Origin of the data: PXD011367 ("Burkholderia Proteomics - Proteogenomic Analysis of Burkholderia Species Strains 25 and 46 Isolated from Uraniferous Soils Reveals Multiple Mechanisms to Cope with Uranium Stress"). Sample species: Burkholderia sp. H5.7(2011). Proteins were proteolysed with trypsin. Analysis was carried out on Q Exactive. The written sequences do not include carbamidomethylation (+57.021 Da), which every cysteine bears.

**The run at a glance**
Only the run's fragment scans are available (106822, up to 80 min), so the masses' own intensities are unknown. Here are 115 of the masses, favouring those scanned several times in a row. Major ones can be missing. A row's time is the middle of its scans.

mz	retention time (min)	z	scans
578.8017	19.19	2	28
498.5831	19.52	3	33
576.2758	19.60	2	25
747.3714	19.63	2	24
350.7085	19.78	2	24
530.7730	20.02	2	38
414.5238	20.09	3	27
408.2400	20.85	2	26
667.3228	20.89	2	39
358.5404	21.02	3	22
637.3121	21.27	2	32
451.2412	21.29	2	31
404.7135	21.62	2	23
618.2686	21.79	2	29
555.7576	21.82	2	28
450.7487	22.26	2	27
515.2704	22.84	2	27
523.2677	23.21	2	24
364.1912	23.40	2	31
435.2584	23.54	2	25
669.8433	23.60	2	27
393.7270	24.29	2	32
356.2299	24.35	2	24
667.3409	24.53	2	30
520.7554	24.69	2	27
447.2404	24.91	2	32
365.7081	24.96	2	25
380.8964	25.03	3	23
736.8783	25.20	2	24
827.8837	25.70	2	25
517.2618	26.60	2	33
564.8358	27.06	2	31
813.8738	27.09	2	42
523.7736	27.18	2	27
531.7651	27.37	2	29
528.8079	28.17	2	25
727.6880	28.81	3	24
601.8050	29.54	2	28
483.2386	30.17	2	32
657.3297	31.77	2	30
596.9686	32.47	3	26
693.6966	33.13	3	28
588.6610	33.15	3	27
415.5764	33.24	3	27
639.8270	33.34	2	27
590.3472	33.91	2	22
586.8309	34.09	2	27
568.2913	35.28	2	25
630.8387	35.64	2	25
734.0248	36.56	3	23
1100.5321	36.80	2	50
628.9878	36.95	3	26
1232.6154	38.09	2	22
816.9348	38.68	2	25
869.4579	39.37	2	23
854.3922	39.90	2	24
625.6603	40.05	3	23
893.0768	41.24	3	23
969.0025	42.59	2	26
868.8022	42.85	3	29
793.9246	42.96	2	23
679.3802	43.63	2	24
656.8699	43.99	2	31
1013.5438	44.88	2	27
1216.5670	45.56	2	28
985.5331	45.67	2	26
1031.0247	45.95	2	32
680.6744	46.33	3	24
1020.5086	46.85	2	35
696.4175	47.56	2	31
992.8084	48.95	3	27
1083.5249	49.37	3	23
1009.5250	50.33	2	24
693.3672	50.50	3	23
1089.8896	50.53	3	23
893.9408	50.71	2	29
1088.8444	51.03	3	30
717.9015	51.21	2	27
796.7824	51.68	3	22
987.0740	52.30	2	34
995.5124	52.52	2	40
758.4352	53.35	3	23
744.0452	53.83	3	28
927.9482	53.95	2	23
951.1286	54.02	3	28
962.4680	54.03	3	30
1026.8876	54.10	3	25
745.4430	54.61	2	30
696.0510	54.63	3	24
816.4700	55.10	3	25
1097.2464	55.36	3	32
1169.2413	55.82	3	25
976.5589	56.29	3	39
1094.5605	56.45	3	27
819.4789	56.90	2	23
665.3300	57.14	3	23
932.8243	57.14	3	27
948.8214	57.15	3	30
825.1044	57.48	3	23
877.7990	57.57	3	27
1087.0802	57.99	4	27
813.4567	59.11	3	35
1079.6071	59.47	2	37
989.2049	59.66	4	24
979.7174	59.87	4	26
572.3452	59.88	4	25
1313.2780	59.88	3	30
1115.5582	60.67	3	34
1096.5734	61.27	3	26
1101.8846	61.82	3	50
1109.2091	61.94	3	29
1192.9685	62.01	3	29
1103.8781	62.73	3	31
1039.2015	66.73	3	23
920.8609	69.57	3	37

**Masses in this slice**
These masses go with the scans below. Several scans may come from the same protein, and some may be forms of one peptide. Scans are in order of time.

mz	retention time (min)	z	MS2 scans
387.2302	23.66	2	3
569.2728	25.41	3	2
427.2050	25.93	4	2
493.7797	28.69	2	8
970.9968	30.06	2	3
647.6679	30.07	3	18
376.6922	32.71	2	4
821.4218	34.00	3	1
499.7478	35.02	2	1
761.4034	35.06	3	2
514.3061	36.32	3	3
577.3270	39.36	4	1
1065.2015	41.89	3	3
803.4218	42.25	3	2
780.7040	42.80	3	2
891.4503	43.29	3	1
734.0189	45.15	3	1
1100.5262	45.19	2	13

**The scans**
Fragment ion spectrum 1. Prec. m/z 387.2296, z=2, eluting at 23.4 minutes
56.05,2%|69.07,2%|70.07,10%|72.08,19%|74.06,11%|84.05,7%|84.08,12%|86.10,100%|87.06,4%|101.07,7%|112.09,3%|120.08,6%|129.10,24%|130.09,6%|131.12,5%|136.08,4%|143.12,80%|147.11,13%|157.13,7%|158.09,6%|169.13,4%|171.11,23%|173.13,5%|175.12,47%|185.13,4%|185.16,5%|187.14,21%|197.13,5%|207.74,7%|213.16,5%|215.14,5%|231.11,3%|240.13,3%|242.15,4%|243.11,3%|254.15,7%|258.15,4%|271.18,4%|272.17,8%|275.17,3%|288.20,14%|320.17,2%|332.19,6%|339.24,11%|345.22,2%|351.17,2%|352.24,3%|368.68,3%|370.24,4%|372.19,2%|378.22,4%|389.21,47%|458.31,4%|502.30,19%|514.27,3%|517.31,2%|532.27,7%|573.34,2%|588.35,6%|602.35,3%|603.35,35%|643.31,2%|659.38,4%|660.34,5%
First choice: GLTIGGQK, probability 99%
Ions assigned:
- 74.06: T immonium
- 84.05: Q-NH3 immonium
- 84.08: K-NH3 immonium
- 86.10: L/I immonium
- 101.07: Q immonium
- 129.10: y1-H2O
- 130.09: y1-NH3
- 143.12: a2
- 147.11: y1
- 171.11: b2
- 187.14: LT-CO internal
- 197.13: LT-H2O internal
- 215.14: LT internal
- 243.11: GGQ internal
- 254.15: b3-H2O
- 258.15: y2-NH3
- 275.17: y2
- 332.19: y3
- 372.19: y4-NH3
- 378.22: precursor-H2O++
- 389.21: y4
- 502.30: y5
- 603.35: y6

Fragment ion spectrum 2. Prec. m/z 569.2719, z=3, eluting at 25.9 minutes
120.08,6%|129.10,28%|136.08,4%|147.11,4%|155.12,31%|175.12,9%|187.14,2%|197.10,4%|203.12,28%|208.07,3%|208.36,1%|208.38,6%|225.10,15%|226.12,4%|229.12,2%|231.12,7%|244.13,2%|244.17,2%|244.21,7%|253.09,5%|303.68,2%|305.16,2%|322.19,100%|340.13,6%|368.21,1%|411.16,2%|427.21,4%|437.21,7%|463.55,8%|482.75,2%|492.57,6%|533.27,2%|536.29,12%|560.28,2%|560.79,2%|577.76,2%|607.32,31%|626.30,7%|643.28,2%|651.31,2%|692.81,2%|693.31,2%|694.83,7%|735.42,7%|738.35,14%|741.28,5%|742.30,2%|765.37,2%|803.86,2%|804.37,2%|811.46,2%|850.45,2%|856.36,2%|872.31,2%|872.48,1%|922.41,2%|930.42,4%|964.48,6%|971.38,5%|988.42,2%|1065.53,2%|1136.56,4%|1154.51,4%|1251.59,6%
First choice: VMSHDATNDKAVDFR, probability 99%
Ions assigned:
- 120.08: F immonium
- 175.12: y1
- 197.10: SH-CO internal
- 203.12: a2
- 225.10: SH internal
- 231.12: b2
- 244.13: DK internal
- 253.09: HD internal
- 305.16: y2-NH3
- 322.19: y2
- 340.13: SHD internal
- 368.21: y6++
- 411.16: SHDA internal
- 437.21: y3
- 482.75: y8++
- 492.57: y13+++
- 533.27: y9++
- 536.29: y4
- 560.28: y10-NH3++
- 607.32: y5
- 626.30: y11++
- 692.81: b13++
- 693.31: b13++ isotope
- 694.83: y12++
- 735.42: y6
- 738.35: y13++
- 803.86: y14++
- 804.37: y14++ isotope
- 850.45: y7
- 856.36: b8
- 964.48: y8
- 971.38: b9
- 1065.53: y9
- 1136.56: y10
- 1251.59: y11

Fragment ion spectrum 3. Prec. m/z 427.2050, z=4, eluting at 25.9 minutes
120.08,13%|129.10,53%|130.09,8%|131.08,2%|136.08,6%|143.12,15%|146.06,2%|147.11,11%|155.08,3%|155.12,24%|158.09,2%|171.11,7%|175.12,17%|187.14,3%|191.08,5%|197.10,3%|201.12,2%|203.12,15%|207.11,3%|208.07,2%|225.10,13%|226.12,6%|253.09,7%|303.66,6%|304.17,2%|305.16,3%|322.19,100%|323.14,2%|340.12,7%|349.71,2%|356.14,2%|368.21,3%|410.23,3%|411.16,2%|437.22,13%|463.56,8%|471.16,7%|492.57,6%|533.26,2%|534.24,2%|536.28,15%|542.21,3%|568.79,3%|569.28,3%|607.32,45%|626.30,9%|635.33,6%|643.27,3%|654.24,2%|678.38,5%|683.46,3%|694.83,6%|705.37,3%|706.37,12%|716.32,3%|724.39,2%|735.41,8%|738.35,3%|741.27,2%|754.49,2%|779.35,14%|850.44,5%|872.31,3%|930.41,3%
The same neutral mass as scan 2, at another charge and at about the same time. Recurring here: scan 2's y6, y6++, y7, y9++, y11++, y12++, y13++ and y13+++.
First choice: VMSHDATNDKAVDFR, probability 99%
Ions assigned:
- 120.08: F immonium
- 143.12: AV-CO internal
- 158.09: y1-NH3
- 171.11: AV internal
- 175.12: y1
- 197.10: SH-CO internal
- 203.12: a2
- 225.10: SH internal
- 253.09: HD internal
- 304.17: y2-H2O
- 305.16: y2-NH3
- 322.19: y2
- 340.12: SHD internal
- 356.14: MSH internal
- 368.21: y6++
- 411.16: SHDA internal
- 437.22: y3
- 463.56: y12+++
- 471.16: MSHD internal
- 492.57: y13+++
- 533.26: y9++
- 536.28: y4
- 568.79: y10++
- 569.28: y10++ isotope
- 607.32: y5
- 626.30: y11++
- 694.83: y12++
- 735.41: y6
- 738.35: y13++
- 850.44: y7

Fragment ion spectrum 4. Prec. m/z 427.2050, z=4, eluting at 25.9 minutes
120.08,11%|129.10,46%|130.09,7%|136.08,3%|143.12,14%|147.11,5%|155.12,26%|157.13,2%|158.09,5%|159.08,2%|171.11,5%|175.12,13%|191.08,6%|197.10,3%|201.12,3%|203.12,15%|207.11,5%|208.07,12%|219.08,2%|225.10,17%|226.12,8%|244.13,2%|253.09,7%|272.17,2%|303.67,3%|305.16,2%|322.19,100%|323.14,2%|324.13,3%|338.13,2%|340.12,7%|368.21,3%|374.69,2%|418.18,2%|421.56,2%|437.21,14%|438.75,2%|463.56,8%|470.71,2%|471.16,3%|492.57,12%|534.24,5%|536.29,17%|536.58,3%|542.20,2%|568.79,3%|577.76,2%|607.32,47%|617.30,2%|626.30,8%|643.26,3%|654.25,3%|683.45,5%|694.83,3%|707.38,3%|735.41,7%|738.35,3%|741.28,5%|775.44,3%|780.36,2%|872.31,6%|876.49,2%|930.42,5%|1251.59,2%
The same precursor as scan 3 and at about the same time. Recurring here: that scan's y6, y6++, y10++, y11++, y12++, y12+++, y13++ and y13+++.
First choice: VMSHDATNDKAVDFR, probability 99%
Ions assigned:
- 120.08: F immonium
- 143.12: AV-CO internal
- 158.09: y1-NH3
- 171.11: AV internal
- 175.12: y1
- 191.08: MS-CO internal
- 197.10: SH-CO internal
- 203.12: a2
- 219.08: MS internal
- 225.10: SH internal
- 244.13: DK internal
- 253.09: HD internal
- 305.16: y2-NH3
- 322.19: y2
- 324.13: HDA internal
- 340.12: SHD internal
- 368.21: y6++
- 437.21: y3
- 463.56: y12+++
- 471.16: MSHD internal
- 492.57: y13+++
- 536.29: y4
- 568.79: y10++
- 607.32: y5
- 617.30: y11-H2O++
- 626.30: y11++
- 694.83: y12++
- 735.41: y6
- 738.35: y13++
- 1251.59: y11

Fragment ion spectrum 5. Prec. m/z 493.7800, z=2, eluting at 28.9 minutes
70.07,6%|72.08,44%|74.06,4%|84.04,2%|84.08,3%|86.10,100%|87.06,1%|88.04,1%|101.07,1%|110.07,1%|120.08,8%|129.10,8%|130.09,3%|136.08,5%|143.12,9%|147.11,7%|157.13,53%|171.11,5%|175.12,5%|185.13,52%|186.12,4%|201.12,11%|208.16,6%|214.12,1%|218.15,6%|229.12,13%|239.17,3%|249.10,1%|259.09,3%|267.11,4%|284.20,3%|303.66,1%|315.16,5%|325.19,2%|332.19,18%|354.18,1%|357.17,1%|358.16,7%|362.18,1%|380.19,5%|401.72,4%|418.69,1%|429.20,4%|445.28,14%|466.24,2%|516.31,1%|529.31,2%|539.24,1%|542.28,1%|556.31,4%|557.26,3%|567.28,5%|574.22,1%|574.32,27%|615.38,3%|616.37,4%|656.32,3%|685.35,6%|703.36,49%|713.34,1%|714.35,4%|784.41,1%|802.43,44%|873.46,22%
First choice: LAVEEINAK, probability 99%
Ions assigned:
- 72.08: V immonium
- 84.04: E-H2O immonium
- 84.08: K-NH3 immonium
- 86.10: L/I immonium
- 87.06: N immonium
- 129.10: y1-H2O
- 130.09: y1-NH3
- 143.12: AV-CO internal
- 147.11: y1
- 157.13: a2
- 171.11: AV internal
- 185.13: b2
- 201.12: y2-NH3
- 218.15: y2
- 229.12: VE internal
- 259.09: EE internal
- 284.20: b3
- 315.16: y3-NH3
- 332.19: y3
- 357.17: EIN internal
- 358.16: VEE internal
- 401.72: y7++
- 429.20: AVEE internal
- 445.28: y4
- 542.28: b5
- 556.31: y5-H2O
- 574.32: y5
- 685.35: y6-H2O
- 703.36: y6
- 784.41: y7-H2O
- 802.43: y7
- 873.46: y8

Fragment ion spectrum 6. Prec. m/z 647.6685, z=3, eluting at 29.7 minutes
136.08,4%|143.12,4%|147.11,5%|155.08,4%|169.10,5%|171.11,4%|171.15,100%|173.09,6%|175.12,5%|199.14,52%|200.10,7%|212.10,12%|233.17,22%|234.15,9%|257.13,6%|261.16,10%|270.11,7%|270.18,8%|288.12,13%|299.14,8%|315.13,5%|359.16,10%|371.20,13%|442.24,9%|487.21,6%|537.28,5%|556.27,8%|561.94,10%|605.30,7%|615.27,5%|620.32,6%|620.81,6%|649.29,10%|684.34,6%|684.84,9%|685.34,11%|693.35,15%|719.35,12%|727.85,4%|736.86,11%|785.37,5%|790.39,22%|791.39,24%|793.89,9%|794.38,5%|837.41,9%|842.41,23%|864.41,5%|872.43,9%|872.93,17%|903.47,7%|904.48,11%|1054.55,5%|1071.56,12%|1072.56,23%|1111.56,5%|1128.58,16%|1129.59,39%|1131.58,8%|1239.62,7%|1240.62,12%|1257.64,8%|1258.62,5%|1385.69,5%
First choice: VVATDAQQGPALANYAHSK, probability 99%
Ions assigned:
- 136.08: Y immonium
- 143.12: VA-CO internal
- 147.11: y1
- 155.08: GP internal
- 169.10: PA internal
- 171.11: VA internal
- 171.15: a2
- 173.09: AT internal
- 199.14: b2
- 200.10: AQ internal
- 234.15: y2
- 257.13: QQ internal
- 270.11: ATD-H2O internal
- 270.18: b3
- 288.12: ATD internal
- 315.13: DAQ internal
- 359.16: ATDA internal
- 371.20: y3
- 442.24: y4
- 605.30: y5
- 684.34: y13-NH3++
- 684.84: y13-NH3++ isotope
- 685.34: b7
- 719.35: y6
- 790.39: y7
- 903.47: y8
- 1071.56: y10
- 1111.56: y11-NH3
- 1128.58: y11
- 1239.62: y12-NH3

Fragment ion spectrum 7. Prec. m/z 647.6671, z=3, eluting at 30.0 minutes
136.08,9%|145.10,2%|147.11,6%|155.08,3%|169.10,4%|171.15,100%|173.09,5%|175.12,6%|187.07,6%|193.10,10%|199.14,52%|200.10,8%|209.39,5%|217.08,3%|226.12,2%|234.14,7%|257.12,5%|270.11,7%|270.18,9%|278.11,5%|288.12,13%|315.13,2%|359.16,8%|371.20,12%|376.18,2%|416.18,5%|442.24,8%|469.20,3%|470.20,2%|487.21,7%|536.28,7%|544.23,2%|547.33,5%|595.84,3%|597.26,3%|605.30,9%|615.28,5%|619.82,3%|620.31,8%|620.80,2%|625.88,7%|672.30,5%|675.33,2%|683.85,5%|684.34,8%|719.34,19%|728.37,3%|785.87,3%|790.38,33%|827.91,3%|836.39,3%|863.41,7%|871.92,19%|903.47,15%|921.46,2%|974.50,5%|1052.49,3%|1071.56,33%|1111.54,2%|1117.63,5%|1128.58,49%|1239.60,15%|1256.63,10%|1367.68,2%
Same precursor as scan 6 and at about the same time. The peaks in common include scan 6's y3, y4, y5, y6, y7, y8, y10 and y11.
First choice: VVATDAQQGPALANYAHSK, probability 99%
Ions assigned:
- 136.08: Y immonium
- 145.10: AT-CO internal
- 147.11: y1
- 155.08: GP internal
- 169.10: PA internal
- 171.15: a2
- 173.09: AT internal
- 187.07: DA internal
- 199.14: b2
- 200.10: AQ internal
- 217.08: TD internal
- 226.12: GPA internal
- 234.14: y2
- 257.12: QQ internal
- 270.11: ATD-H2O internal
- 270.18: b3
- 278.11: NY internal
- 288.12: ATD internal
- 315.13: DAQ internal
- 359.16: ATDA internal
- 371.20: y3
- 416.18: TDAQ internal
- 442.24: y4
- 536.28: y10++
- 605.30: y5
- 619.82: y12-H2O++
- 620.31: y12-NH3++
- 683.85: y13-H2O++
- 684.34: y13-NH3++
- 719.34: y6
- 728.37: y14++
- 790.38: y7
- 863.41: y17-NH3++
- 871.92: y17++
- 903.47: y8
- 921.46: y18++
- 974.50: y9
- 1071.56: y10
- 1111.54: y11-NH3
- 1128.58: y11
- 1239.60: y12-NH3
- 1256.63: y12
- 1367.68: y13-NH3

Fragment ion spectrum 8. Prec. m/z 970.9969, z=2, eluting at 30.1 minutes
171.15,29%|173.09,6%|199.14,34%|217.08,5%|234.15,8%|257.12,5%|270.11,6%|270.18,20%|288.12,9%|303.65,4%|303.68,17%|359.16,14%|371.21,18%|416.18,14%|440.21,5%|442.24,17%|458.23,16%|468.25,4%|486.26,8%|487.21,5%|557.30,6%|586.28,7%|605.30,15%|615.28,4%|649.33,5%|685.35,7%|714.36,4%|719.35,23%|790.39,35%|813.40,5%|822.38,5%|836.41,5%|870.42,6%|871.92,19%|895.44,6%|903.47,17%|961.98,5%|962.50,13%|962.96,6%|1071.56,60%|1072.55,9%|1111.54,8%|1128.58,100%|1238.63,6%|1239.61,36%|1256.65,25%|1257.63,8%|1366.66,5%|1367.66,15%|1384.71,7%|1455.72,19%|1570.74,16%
Same neutral mass as scan 7, at another charge and at about the same time. Shared peaks include scan 7's y5, y6, y7, y8, y10, y11, y12 and y17++.
First choice: VVATDAQQGPALANYAHSK, probability 99%
Ions assigned:
- 171.15: a2
- 173.09: AT internal
- 199.14: b2
- 217.08: TD internal
- 234.15: y2
- 257.12: QQ internal
- 270.11: ATD-H2O internal
- 270.18: b3
- 288.12: ATD internal
- 359.16: ATDA internal
- 371.21: y3
- 416.18: TDAQ internal
- 442.24: y4
- 468.25: b5-H2O
- 486.26: b5
- 557.30: b6
- 605.30: y5
- 685.35: b7
- 719.35: y6
- 790.39: y7
- 813.40: b8
- 836.41: y16++
- 870.42: b9
- 871.92: y17++
- 903.47: y8
- 961.98: precursor-H2O++
- 962.50: precursor-NH3++
- 1071.56: y10
- 1111.54: y11-NH3
- 1128.58: y11
- 1238.63: y12-H2O
- 1239.61: y12-NH3
- 1256.65: y12
- 1367.66: y13-NH3
- 1384.71: y13
- 1455.72: y14
- 1570.74: y15

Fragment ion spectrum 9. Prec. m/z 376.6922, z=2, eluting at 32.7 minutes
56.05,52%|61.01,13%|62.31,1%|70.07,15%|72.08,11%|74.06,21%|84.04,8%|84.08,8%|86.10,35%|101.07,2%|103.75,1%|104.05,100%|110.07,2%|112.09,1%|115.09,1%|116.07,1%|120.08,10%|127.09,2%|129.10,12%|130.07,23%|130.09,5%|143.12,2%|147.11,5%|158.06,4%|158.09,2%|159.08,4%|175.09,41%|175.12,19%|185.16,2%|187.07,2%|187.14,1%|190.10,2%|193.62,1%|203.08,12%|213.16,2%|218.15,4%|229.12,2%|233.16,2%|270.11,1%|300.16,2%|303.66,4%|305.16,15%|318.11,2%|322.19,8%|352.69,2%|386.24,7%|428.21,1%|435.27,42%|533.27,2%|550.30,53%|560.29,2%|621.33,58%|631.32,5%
First choice: MAGGAAFK, probability 25%
Ions assigned:
- 84.08: K-NH3 immonium
- 104.05: M immonium
- 120.08: F immonium
- 129.10: y1-H2O
- 130.09: y1-NH3
- 147.11: y1
- 175.09: a2
- 203.08: b2
- 533.27: y6-NH3
- 550.30: y6
- 621.33: y7

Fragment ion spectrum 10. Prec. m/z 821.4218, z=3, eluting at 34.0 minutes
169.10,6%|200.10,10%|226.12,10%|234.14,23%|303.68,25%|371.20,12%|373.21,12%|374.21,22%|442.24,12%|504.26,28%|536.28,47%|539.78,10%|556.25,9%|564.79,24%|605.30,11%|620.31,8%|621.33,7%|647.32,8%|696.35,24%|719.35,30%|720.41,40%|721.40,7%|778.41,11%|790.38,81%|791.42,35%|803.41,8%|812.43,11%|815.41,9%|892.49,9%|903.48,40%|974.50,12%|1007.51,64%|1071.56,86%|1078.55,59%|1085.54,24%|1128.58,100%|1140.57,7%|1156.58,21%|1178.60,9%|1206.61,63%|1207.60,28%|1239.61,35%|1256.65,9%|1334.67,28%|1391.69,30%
Against scan 6, the neutral mass is about 521.26 Da heavier. The peaks in common include scan 6's y3, y4, y5, y6, y7, y8, y10 and y11. Moved by the same mass: scan 6's b2 to 720.41 (b6 here), b7 to 1206.61 (b11 here).
First choice: TTYRVVATDAQQGPALANYAHSK, probability 99%
Ions assigned:
- 169.10: PA internal
- 200.10: AQ internal
- 226.12: GPA internal
- 234.14: y2
- 371.20: y3
- 442.24: y4
- 504.26: b9++
- 536.28: y10++
- 539.78: b10++
- 564.79: y11++
- 605.30: y5
- 620.31: y12-NH3++
- 621.33: b5
- 696.35: b13++
- 719.35: y6
- 720.41: b6
- 790.38: y7
- 815.41: precursor-H2O+++
- 892.49: b8
- 903.48: y8
- 974.50: y9
- 1007.51: b9
- 1071.56: y10
- 1078.55: b10
- 1128.58: y11
- 1206.61: b11
- 1239.61: y12-NH3
- 1256.65: y12
- 1334.67: b12
- 1391.69: b13

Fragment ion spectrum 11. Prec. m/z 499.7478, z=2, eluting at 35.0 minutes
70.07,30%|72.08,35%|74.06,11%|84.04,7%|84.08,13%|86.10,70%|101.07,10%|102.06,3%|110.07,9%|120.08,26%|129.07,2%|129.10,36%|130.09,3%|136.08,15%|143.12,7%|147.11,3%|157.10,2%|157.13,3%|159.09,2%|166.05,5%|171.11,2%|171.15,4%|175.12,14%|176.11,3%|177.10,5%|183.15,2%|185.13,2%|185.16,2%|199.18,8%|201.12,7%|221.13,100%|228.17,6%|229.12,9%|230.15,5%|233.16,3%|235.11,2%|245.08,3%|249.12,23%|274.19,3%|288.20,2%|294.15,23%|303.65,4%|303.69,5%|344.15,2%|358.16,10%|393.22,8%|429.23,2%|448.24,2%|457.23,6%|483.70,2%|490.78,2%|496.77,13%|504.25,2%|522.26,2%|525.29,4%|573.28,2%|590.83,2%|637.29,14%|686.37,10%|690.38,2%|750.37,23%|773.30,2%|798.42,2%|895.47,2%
First choice: TFLDEVKM[Oxidation], probability 99%
Ions assigned:
- 72.08: V immonium
- 74.06: a1
- 84.04: E-H2O immonium
- 84.08: K-NH3 immonium
- 86.10: L/I immonium
- 102.06: E immonium
- 120.08: F immonium
- 166.05: y1
- 201.12: LD-CO internal
- 221.13: a2
- 228.17: VK internal
- 229.12: LD internal
- 230.15: y2-CH4SO
- 245.08: DE internal
- 249.12: b2
- 294.15: y2
- 344.15: DEV internal
- 358.16: LDE internal
- 393.22: y3
- 457.23: LDEV internal
- 504.25: y4-H2O
- 522.26: y4
- 573.28: y5-CH4SO
- 637.29: y5
- 686.37: y6-CH4SO
- 750.37: y6

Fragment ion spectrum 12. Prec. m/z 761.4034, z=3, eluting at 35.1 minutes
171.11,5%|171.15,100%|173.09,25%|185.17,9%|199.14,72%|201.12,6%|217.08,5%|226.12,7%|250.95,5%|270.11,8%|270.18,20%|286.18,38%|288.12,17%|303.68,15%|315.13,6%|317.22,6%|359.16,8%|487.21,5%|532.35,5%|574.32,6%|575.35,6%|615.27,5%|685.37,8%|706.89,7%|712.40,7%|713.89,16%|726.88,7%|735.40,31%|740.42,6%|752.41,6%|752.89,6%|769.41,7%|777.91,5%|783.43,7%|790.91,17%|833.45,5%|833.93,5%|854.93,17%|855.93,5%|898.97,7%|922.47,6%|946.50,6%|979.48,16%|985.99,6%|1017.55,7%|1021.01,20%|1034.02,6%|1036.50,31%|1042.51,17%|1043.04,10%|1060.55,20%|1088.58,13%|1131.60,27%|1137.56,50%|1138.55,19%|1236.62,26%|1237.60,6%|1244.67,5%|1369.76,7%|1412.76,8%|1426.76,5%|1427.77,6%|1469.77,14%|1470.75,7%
Relative to scan 6, the neutral mass is about 341.20 Da heavier. Shared peaks include scan 6's b2 and b3. Moved by the same mass: that scan's y2 to 575.35 (y5 here), y3 to 712.40 (y6 here), y4 to 783.43 (y7 here), y5 to 946.50 (y8 here), y6 to 1060.55 (y9 here).
First choice: VVATDAQQGPALANYAHSK[Carbamyl]GIK, probability 85%
Ions assigned:
- 171.11: VA internal
- 171.15: a2
- 173.09: AT internal
- 199.14: b2
- 217.08: TD internal
- 226.12: GPA internal
- 270.11: ATD-H2O internal
- 270.18: b3
- 288.12: ATD internal
- 315.13: DAQ internal
- 317.22: y3
- 359.16: ATDA internal
- 575.35: y5
- 706.89: y13++
- 712.40: y6
- 726.88: y14-NH3++
- 735.40: y14++
- 783.43: y7
- 790.91: y15-NH3++
- 854.93: y16-NH3++
- 898.97: y17++
- 946.50: y8
- 1034.02: y20-NH3++
- 1042.51: y20++
- 1060.55: y9
- 1131.60: y10
- 1244.67: y11
- 1412.76: y13
- 1469.77: y14

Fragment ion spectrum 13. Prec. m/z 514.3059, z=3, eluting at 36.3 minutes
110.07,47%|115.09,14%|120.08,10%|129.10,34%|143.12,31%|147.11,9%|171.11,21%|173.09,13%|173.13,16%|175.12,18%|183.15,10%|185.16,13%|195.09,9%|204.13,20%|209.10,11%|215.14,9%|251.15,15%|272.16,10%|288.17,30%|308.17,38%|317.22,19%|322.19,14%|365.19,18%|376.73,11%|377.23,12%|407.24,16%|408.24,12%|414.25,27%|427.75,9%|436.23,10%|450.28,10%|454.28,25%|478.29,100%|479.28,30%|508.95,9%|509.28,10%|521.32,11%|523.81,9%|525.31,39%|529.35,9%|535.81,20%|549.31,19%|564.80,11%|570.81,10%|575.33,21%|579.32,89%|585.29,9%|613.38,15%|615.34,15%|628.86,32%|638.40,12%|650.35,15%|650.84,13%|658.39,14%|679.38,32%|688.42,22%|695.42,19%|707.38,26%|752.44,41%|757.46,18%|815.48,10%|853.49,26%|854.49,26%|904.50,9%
First choice: IGHVAPLTGGIAHLGK, probability 99%
Ions assigned:
- 110.07: H immonium
- 129.10: y1-H2O
- 143.12: a2
- 147.11: y1
- 171.11: b2
- 204.13: y2
- 288.17: b6++
- 308.17: b3
- 317.22: y3
- 322.19: IAH internal
- 365.19: GHVA internal
- 376.73: y8++
- 407.24: b4
- 454.28: y4
- 525.31: y5
- 575.33: b6
- 638.40: y6
- 688.42: b7
- 695.42: y7
- 752.44: y8
- 853.49: y9
- 854.49: y9 isotope

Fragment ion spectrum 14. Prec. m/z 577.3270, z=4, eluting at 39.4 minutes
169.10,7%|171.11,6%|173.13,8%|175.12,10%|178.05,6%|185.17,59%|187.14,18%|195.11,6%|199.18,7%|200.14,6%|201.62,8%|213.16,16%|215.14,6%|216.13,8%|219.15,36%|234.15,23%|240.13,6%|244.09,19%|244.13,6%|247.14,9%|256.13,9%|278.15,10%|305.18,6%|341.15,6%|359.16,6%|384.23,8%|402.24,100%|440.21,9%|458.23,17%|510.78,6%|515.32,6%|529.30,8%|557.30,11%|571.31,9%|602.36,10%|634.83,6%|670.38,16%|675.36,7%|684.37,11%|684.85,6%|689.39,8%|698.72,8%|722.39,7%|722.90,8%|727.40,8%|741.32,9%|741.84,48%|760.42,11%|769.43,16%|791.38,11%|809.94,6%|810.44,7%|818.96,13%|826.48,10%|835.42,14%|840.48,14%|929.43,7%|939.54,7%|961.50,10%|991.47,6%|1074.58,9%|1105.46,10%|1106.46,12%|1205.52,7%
First choice: LVDDKVVAVVGHLNSGTSIPASK, probability 99%
Ions assigned:
- 169.10: PA internal
- 171.11: VA internal
- 185.17: a2
- 201.62: y4++
- 213.16: b2
- 216.13: y2-H2O
- 234.15: y2
- 244.13: DK internal
- 256.13: PAS internal
- 305.18: y3
- 359.16: DDK internal
- 384.23: y4-H2O
- 402.24: y4
- 458.23: VDDK internal
- 515.32: y5
- 571.31: b5
- 602.36: y6
- 634.83: y13++
- 670.38: b6
- 675.36: y14-H2O++
- 684.37: y14++
- 698.72: y21+++
- 760.42: y8
- 769.43: precursor+++
- 809.94: y17-H2O++
- 810.44: y17-NH3++
- 818.96: y17++
- 840.48: b8
- 939.54: b9
- 961.50: y10
- 1074.58: y11

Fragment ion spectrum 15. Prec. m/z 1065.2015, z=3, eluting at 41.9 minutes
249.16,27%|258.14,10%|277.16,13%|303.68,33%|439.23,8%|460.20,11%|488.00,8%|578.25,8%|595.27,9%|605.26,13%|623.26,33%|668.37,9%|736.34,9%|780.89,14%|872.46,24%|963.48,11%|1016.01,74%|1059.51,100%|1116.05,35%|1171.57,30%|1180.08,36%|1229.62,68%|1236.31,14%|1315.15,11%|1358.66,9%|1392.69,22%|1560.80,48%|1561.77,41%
First choice: IYSDSGIVQISPSATNPAYTQQGFKTTYR, probability 90%
Ions assigned:
- 249.16: a2
- 258.14: SGI internal
- 277.16: b2
- 439.23: y3
- 595.27: a6
- 605.26: b6-H2O
- 623.26: b6
- 668.37: y5
- 736.34: b7
- 780.89: y13++
- 872.46: y7
- 963.48: b9
- 1016.01: y18++
- 1059.51: y19++
- 1116.05: y20++
- 1171.57: y21-NH3++
- 1180.08: y21++
- 1229.62: y10
- 1392.69: y11

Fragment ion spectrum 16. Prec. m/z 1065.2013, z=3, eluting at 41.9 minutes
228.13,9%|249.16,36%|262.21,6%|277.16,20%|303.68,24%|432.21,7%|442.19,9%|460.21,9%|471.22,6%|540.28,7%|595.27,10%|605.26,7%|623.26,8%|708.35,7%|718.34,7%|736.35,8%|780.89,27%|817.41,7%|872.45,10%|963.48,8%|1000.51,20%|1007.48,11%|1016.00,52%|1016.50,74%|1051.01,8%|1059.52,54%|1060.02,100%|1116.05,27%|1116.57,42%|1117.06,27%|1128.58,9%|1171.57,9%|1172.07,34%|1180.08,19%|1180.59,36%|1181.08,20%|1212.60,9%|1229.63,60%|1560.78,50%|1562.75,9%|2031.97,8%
The same precursor as scan 15 and at about the same time. The peaks in common include scan 15's b9, y7, y10, y13++, y18++, y19++, y20++ and y21++.
First choice: IYSDSGIVQISPSATNPAYTQQGFKTTYR, probability 90%
Ions assigned:
- 228.13: VQ internal
- 249.16: a2
- 277.16: b2
- 471.22: PSATN internal
- 540.28: y4
- 595.27: a6
- 605.26: b6-H2O
- 623.26: b6
- 718.34: b7-H2O
- 736.35: b7
- 780.89: y13++
- 817.41: b8-H2O
- 872.45: y7
- 963.48: b9
- 1000.51: y8
- 1007.48: y18-NH3++
- 1016.00: y18++
- 1016.50: y18++ isotope
- 1051.01: y19-NH3++
- 1059.52: y19++
- 1060.02: y19++ isotope
- 1116.05: y20++
- 1128.58: y9
- 1171.57: y21-NH3++
- 1180.08: y21++
- 1212.60: y10-NH3
- 1229.63: y10
- 1560.78: y13

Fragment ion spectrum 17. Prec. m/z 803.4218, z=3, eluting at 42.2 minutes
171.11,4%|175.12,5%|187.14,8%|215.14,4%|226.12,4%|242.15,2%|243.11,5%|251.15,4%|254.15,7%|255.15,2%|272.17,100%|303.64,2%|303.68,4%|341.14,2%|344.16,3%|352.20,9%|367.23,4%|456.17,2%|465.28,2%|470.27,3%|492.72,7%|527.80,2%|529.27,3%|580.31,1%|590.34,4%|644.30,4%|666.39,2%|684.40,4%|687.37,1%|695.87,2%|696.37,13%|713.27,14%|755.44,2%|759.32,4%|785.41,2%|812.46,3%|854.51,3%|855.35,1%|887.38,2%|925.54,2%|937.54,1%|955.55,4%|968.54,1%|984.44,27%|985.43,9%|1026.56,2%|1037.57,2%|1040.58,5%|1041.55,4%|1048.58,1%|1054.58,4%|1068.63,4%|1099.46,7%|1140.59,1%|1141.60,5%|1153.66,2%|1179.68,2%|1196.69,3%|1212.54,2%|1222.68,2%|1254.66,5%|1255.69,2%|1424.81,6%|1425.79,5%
First choice: GLTVGGQKITLQLDPQDDAADPR, probability 99%
Ions assigned:
- 171.11: b2
- 175.12: y1
- 187.14: LT-CO internal
- 215.14: LT internal
- 226.12: PQ internal
- 242.15: LQ internal
- 243.11: GGQ internal
- 254.15: b3-H2O
- 255.15: y2-NH3
- 272.17: y2
- 341.14: DPQ internal
- 456.17: DPQD internal
- 492.72: y9++
- 529.27: y5
- 590.34: b12-NH3++
- 644.30: y6
- 759.32: y7
- 854.51: b9
- 887.38: y8
- 937.54: b10-H2O
- 955.55: b10
- 984.44: y9
- 1068.63: b11
- 1099.46: y10
- 1179.68: b12-NH3
- 1196.69: b12
- 1212.54: y11
- 1424.81: b14

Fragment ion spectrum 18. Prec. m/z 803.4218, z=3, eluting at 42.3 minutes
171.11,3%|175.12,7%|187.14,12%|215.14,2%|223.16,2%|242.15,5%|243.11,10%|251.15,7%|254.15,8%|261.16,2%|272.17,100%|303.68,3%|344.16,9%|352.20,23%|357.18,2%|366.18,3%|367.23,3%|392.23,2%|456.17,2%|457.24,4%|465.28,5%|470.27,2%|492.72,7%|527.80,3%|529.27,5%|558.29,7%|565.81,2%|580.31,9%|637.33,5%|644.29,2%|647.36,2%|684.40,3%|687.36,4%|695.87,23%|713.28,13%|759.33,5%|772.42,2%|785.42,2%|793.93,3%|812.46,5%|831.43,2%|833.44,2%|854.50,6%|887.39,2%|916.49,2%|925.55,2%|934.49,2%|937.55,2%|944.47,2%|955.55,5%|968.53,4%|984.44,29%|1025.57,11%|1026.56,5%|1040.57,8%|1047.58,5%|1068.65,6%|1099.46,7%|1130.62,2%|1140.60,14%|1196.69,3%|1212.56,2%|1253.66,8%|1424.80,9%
The same precursor as scan 17 and at about the same time. The peaks in common include scan 17's y5, y6, y7, y8, y9, y9++, y10 and y11.
First choice: GLTVGGQKITLQLDPQDDAADPR, probability 99%
Ions assigned:
- 171.11: b2
- 175.12: y1
- 187.14: LT-CO internal
- 215.14: LT internal
- 242.15: LQ internal
- 243.11: GGQ internal
- 254.15: b3-H2O
- 272.17: y2
- 357.18: QLD internal
- 456.17: DPQD internal
- 492.72: y9++
- 529.27: y5
- 644.29: y6
- 759.33: y7
- 854.50: b9
- 887.39: y8
- 937.55: b10-H2O
- 955.55: b10
- 984.44: y9
- 1068.65: b11
- 1099.46: y10
- 1196.69: b12
- 1212.56: y11
- 1424.80: b14

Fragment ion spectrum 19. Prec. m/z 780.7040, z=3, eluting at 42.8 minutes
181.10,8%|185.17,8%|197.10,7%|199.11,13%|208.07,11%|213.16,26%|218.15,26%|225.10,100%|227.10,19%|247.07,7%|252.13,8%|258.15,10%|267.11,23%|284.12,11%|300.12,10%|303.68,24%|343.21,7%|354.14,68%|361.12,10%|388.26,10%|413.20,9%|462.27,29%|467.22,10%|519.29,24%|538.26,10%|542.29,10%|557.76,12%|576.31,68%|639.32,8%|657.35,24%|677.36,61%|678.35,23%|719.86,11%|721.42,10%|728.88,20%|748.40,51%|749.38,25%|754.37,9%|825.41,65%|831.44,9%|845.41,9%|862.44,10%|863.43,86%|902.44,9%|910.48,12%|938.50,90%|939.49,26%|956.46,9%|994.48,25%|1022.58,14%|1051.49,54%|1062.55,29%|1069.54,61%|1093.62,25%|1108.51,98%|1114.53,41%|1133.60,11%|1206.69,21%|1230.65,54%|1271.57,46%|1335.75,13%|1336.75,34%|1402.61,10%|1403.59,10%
First choice: IKGENPDAIMYGGMDATGGPFAK, probability 99%
Ions assigned:
- 218.15: y2
- 247.07: MD internal
- 284.12: PDA internal
- 361.12: GGMD internal
- 413.20: b8++
- 462.27: y4
- 519.29: y5
- 542.29: b5
- 576.31: y6
- 677.36: y7
- 748.40: y8
- 754.37: b7
- 825.41: b8
- 845.41: y9-H2O
- 863.43: y9
- 938.50: b9
- 994.48: y10
- 1051.49: y11
- 1069.54: b10
- 1108.51: y12
- 1271.57: y13
- 1402.61: y14

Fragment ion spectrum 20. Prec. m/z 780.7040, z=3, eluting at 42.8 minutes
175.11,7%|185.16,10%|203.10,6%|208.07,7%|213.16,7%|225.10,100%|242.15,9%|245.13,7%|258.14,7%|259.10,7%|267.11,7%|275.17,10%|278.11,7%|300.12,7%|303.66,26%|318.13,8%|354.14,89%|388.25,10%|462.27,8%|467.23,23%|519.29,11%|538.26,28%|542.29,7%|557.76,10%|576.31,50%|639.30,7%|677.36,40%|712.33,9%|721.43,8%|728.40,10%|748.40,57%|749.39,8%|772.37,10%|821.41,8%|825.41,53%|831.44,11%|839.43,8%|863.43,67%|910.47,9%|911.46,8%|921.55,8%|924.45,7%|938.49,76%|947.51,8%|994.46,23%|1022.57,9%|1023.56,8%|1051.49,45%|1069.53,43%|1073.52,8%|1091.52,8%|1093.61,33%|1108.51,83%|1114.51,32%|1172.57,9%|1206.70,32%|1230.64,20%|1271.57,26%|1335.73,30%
The same precursor as scan 19 and at about the same time. Recurring here: that scan's y5, y6, y7, y8, y9, y11, y12 and y13.
First choice: IKGENPDAIMYGGMDATGGPFAK, probability 99%
Ions assigned:
- 245.13: IM internal
- 278.11: YGG internal
- 462.27: y4
- 519.29: y5
- 542.29: b5
- 576.31: y6
- 677.36: y7
- 748.40: y8
- 825.41: b8
- 863.43: y9
- 938.49: b9
- 994.46: y10
- 1051.49: y11
- 1069.53: b10
- 1108.51: y12
- 1271.57: y13

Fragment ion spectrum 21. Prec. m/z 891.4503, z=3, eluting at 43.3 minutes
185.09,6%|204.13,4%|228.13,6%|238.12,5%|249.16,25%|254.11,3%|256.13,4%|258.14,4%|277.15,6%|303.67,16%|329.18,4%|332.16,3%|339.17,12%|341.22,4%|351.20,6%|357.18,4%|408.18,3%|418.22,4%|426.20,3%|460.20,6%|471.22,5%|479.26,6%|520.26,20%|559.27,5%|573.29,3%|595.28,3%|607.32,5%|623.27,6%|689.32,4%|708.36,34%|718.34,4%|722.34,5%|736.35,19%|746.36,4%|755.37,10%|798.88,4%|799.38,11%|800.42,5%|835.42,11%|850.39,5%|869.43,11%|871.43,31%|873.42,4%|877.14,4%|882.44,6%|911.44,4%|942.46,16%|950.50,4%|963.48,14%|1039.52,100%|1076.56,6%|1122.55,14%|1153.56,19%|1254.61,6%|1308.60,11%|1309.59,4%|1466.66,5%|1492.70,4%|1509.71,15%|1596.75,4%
Compared with scan 16, this peptide measures about 521.25 Da lighter. Shared peaks include that scan's b2, b6, b7 and b9. Moved by the same mass, divided by the ion's charge: scan 16's y7 to 351.20 (y3 here), y8 to 479.26 (y4 here), y9 to 607.32 (y5 here), y13 to 1039.52 (y9 here), y13++ to 520.26 (y9++ here).
First choice: IYSDSGIVQISPSATNPAYTQQGFK, probability 99%
Ions assigned:
- 185.09: SP internal
- 228.13: VQ internal
- 238.12: PSA-H2O internal
- 249.16: a2
- 256.13: PSA internal
- 258.14: SGI internal
- 277.15: b2
- 329.18: QIS internal
- 332.16: PAY internal
- 351.20: y3
- 357.18: PSAT internal
- 471.22: PSATN internal
- 479.26: y4
- 520.26: y9++
- 607.32: y5
- 623.27: b6
- 689.32: PAYTQQ internal
- 708.36: y6
- 718.34: b7-H2O
- 736.35: b7
- 746.36: y14-H2O++
- 755.37: y14++
- 798.88: y15++
- 835.42: b8
- 871.43: y7
- 942.46: y8
- 963.48: b9
- 1039.52: y9
- 1076.56: b10
- 1153.56: y10
- 1254.61: y11
- 1308.60: y12-NH3
- 1492.70: y14-NH3
- 1509.71: y14
- 1596.75: y15

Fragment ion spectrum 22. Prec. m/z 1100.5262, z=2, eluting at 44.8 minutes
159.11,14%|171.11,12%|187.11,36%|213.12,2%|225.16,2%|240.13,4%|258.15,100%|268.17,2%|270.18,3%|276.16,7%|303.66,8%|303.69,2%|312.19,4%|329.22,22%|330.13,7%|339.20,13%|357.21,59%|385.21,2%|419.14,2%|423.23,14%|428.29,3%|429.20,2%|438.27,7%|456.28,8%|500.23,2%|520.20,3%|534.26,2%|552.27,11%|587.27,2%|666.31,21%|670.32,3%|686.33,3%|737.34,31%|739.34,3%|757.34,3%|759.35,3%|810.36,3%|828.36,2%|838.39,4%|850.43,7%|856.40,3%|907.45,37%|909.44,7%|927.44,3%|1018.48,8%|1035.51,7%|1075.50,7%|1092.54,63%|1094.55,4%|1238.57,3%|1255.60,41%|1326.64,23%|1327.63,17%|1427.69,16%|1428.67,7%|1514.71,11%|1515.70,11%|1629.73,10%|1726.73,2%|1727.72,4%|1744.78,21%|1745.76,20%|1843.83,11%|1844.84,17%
First choice: SVAVVDDSTAYGQGLANEFEK, probability 99%
Ions assigned:
- 159.11: a2
- 171.11: VA internal
- 187.11: b2
- 240.13: b3-H2O
- 258.15: b3
- 270.18: VAV internal
- 276.16: y2
- 329.22: a4
- 330.13: VDD internal
- 339.20: b4-H2O
- 357.21: b4
- 385.21: AVVD internal
- 419.14: DDST internal
- 423.23: y3
- 429.20: VVDD internal
- 438.27: b5-H2O
- 456.28: b5
- 520.20: NEFE internal
- 534.26: y4-H2O
- 552.27: y4
- 666.31: y5
- 686.33: b7
- 737.34: y6
- 850.43: y7
- 856.40: b9-H2O
- 907.45: y8
- 927.44: b10-H2O
- 1018.48: y9-NH3
- 1035.51: y9
- 1075.50: y10-NH3
- 1092.54: y10
- 1238.57: y11-NH3
- 1255.60: y11
- 1326.64: y12
- 1427.69: y13
- 1514.71: y14
- 1515.70: y14 isotope
- 1629.73: y15
- 1726.73: y16-H2O
- 1727.72: y16-NH3
- 1744.78: y16
- 1843.83: y17
- 1844.84: y17 isotope

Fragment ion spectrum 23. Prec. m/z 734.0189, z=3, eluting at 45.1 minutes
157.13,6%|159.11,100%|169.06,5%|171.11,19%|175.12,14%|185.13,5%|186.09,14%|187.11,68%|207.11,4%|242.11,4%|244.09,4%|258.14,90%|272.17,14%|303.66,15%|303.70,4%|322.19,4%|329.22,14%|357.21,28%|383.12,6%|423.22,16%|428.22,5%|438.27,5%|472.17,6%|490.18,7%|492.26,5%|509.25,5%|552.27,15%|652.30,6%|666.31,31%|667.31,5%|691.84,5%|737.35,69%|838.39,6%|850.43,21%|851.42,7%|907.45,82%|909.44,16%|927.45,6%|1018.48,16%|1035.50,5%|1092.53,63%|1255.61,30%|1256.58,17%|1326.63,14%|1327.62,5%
The same neutral mass as scan 22, in a different charge state and at about the same time. Recurring here: that scan's y5, y6, y7, y8, y9, y10, y11 and y12.
First choice: SVAVVDDSTAYGQGLANEFEK, probability 99%
Ions assigned:
- 157.13: LA-CO internal
- 159.11: a2
- 171.11: VA internal
- 185.13: LA internal
- 186.09: GQ internal
- 187.11: b2
- 244.09: NE internal
- 258.14: b3
- 329.22: a4
- 357.21: b4
- 423.22: y3
- 438.27: b5-H2O
- 509.25: y9-H2O++
- 552.27: y4
- 666.31: y5
- 737.35: y6
- 850.43: y7
- 907.45: y8
- 1018.48: y9-NH3
- 1035.50: y9
- 1092.53: y10
- 1255.61: y11
- 1326.63: y12

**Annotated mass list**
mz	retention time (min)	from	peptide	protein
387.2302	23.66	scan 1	GLTIGGQK	Branched chain amino acid ABC transporter substrate-binding protein (A0A1B4PN51)
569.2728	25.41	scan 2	VMSHDATNDKAVDFR	Branched chain amino acid ABC transporter substrate-binding protein (A0A1B4PN51)
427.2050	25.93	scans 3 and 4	VMSHDATNDKAVDFR	Branched chain amino acid ABC transporter substrate-binding protein (A0A1B4PN51)
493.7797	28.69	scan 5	LAVEEINAK	Branched chain amino acid ABC transporter substrate-binding protein (A0A1B4PN51)
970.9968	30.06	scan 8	VVATDAQQGPALANYAHSK	Branched chain amino acid ABC transporter substrate-binding protein (A0A1B4PN51)
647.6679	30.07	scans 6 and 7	VVATDAQQGPALANYAHSK	Branched chain amino acid ABC transporter substrate-binding protein (A0A1B4PN51)
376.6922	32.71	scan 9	MAGGAAFK (only a guess)	Branched chain amino acid ABC transporter substrate-binding protein (A0A1B4PN51), if the peptide is right
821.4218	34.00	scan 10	TTYRVVATDAQQGPALANYAHSK	Branched chain amino acid ABC transporter substrate-binding protein (A0A1B4PN51)
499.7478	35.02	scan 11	TFLDEVKM[Oxidation]	a variant or close relative of Branched chain amino acid ABC transporter substrate-binding protein (A0A1B4PN51)
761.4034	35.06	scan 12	VVATDAQQGPALANYAHSK[Carbamyl]GIK	Branched chain amino acid ABC transporter substrate-binding protein (A0A1B4PN51)
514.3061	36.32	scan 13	IGHVAPLTGGIAHLGK	Branched chain amino acid ABC transporter substrate-binding protein (A0A1B4PN51)
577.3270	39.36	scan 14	LVDDKVVAVVGHLNSGTSIPASK	Branched chain amino acid ABC transporter substrate-binding protein (A0A1B4PN51)
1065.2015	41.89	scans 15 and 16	IYSDSGIVQISPSATNPAYTQQGFKTTYR	a variant or close relative of Branched chain amino acid ABC transporter substrate-binding protein (A0A1B4PN51)
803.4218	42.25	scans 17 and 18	GLTVGGQKITLQLDPQDDAADPR	a variant or close relative of Branched chain amino acid ABC transporter substrate-binding protein (A0A1B4PN51)
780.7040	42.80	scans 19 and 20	IKGENPDAIMYGGMDATGGPFAK	Branched chain amino acid ABC transporter substrate-binding protein (A0A1B4PN51)
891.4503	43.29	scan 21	IYSDSGIVQISPSATNPAYTQQGFK	a variant or close relative of Branched chain amino acid ABC transporter substrate-binding protein (A0A1B4PN51)
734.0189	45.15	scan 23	SVAVVDDSTAYGQGLANEFEK	Branched chain amino acid ABC transporter substrate-binding protein (A0A1B4PN51)
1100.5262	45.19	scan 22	SVAVVDDSTAYGQGLANEFEK	Branched chain amino acid ABC transporter substrate-binding protein (A0A1B4PN51)

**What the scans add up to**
- Scans 1, 2, 3, 4, 5, 6, 7, 8, 10, 11, 12, 13, 14, 15, 16, 17, 18, 19, 20, 21, 22 and 23: 14 peptides of Branched chain amino acid ABC transporter substrate-binding protein (WT26_04540, A0A1B4PN51, Burkholderia cepacia) or of its close relatives. Scan 9 may belong here too.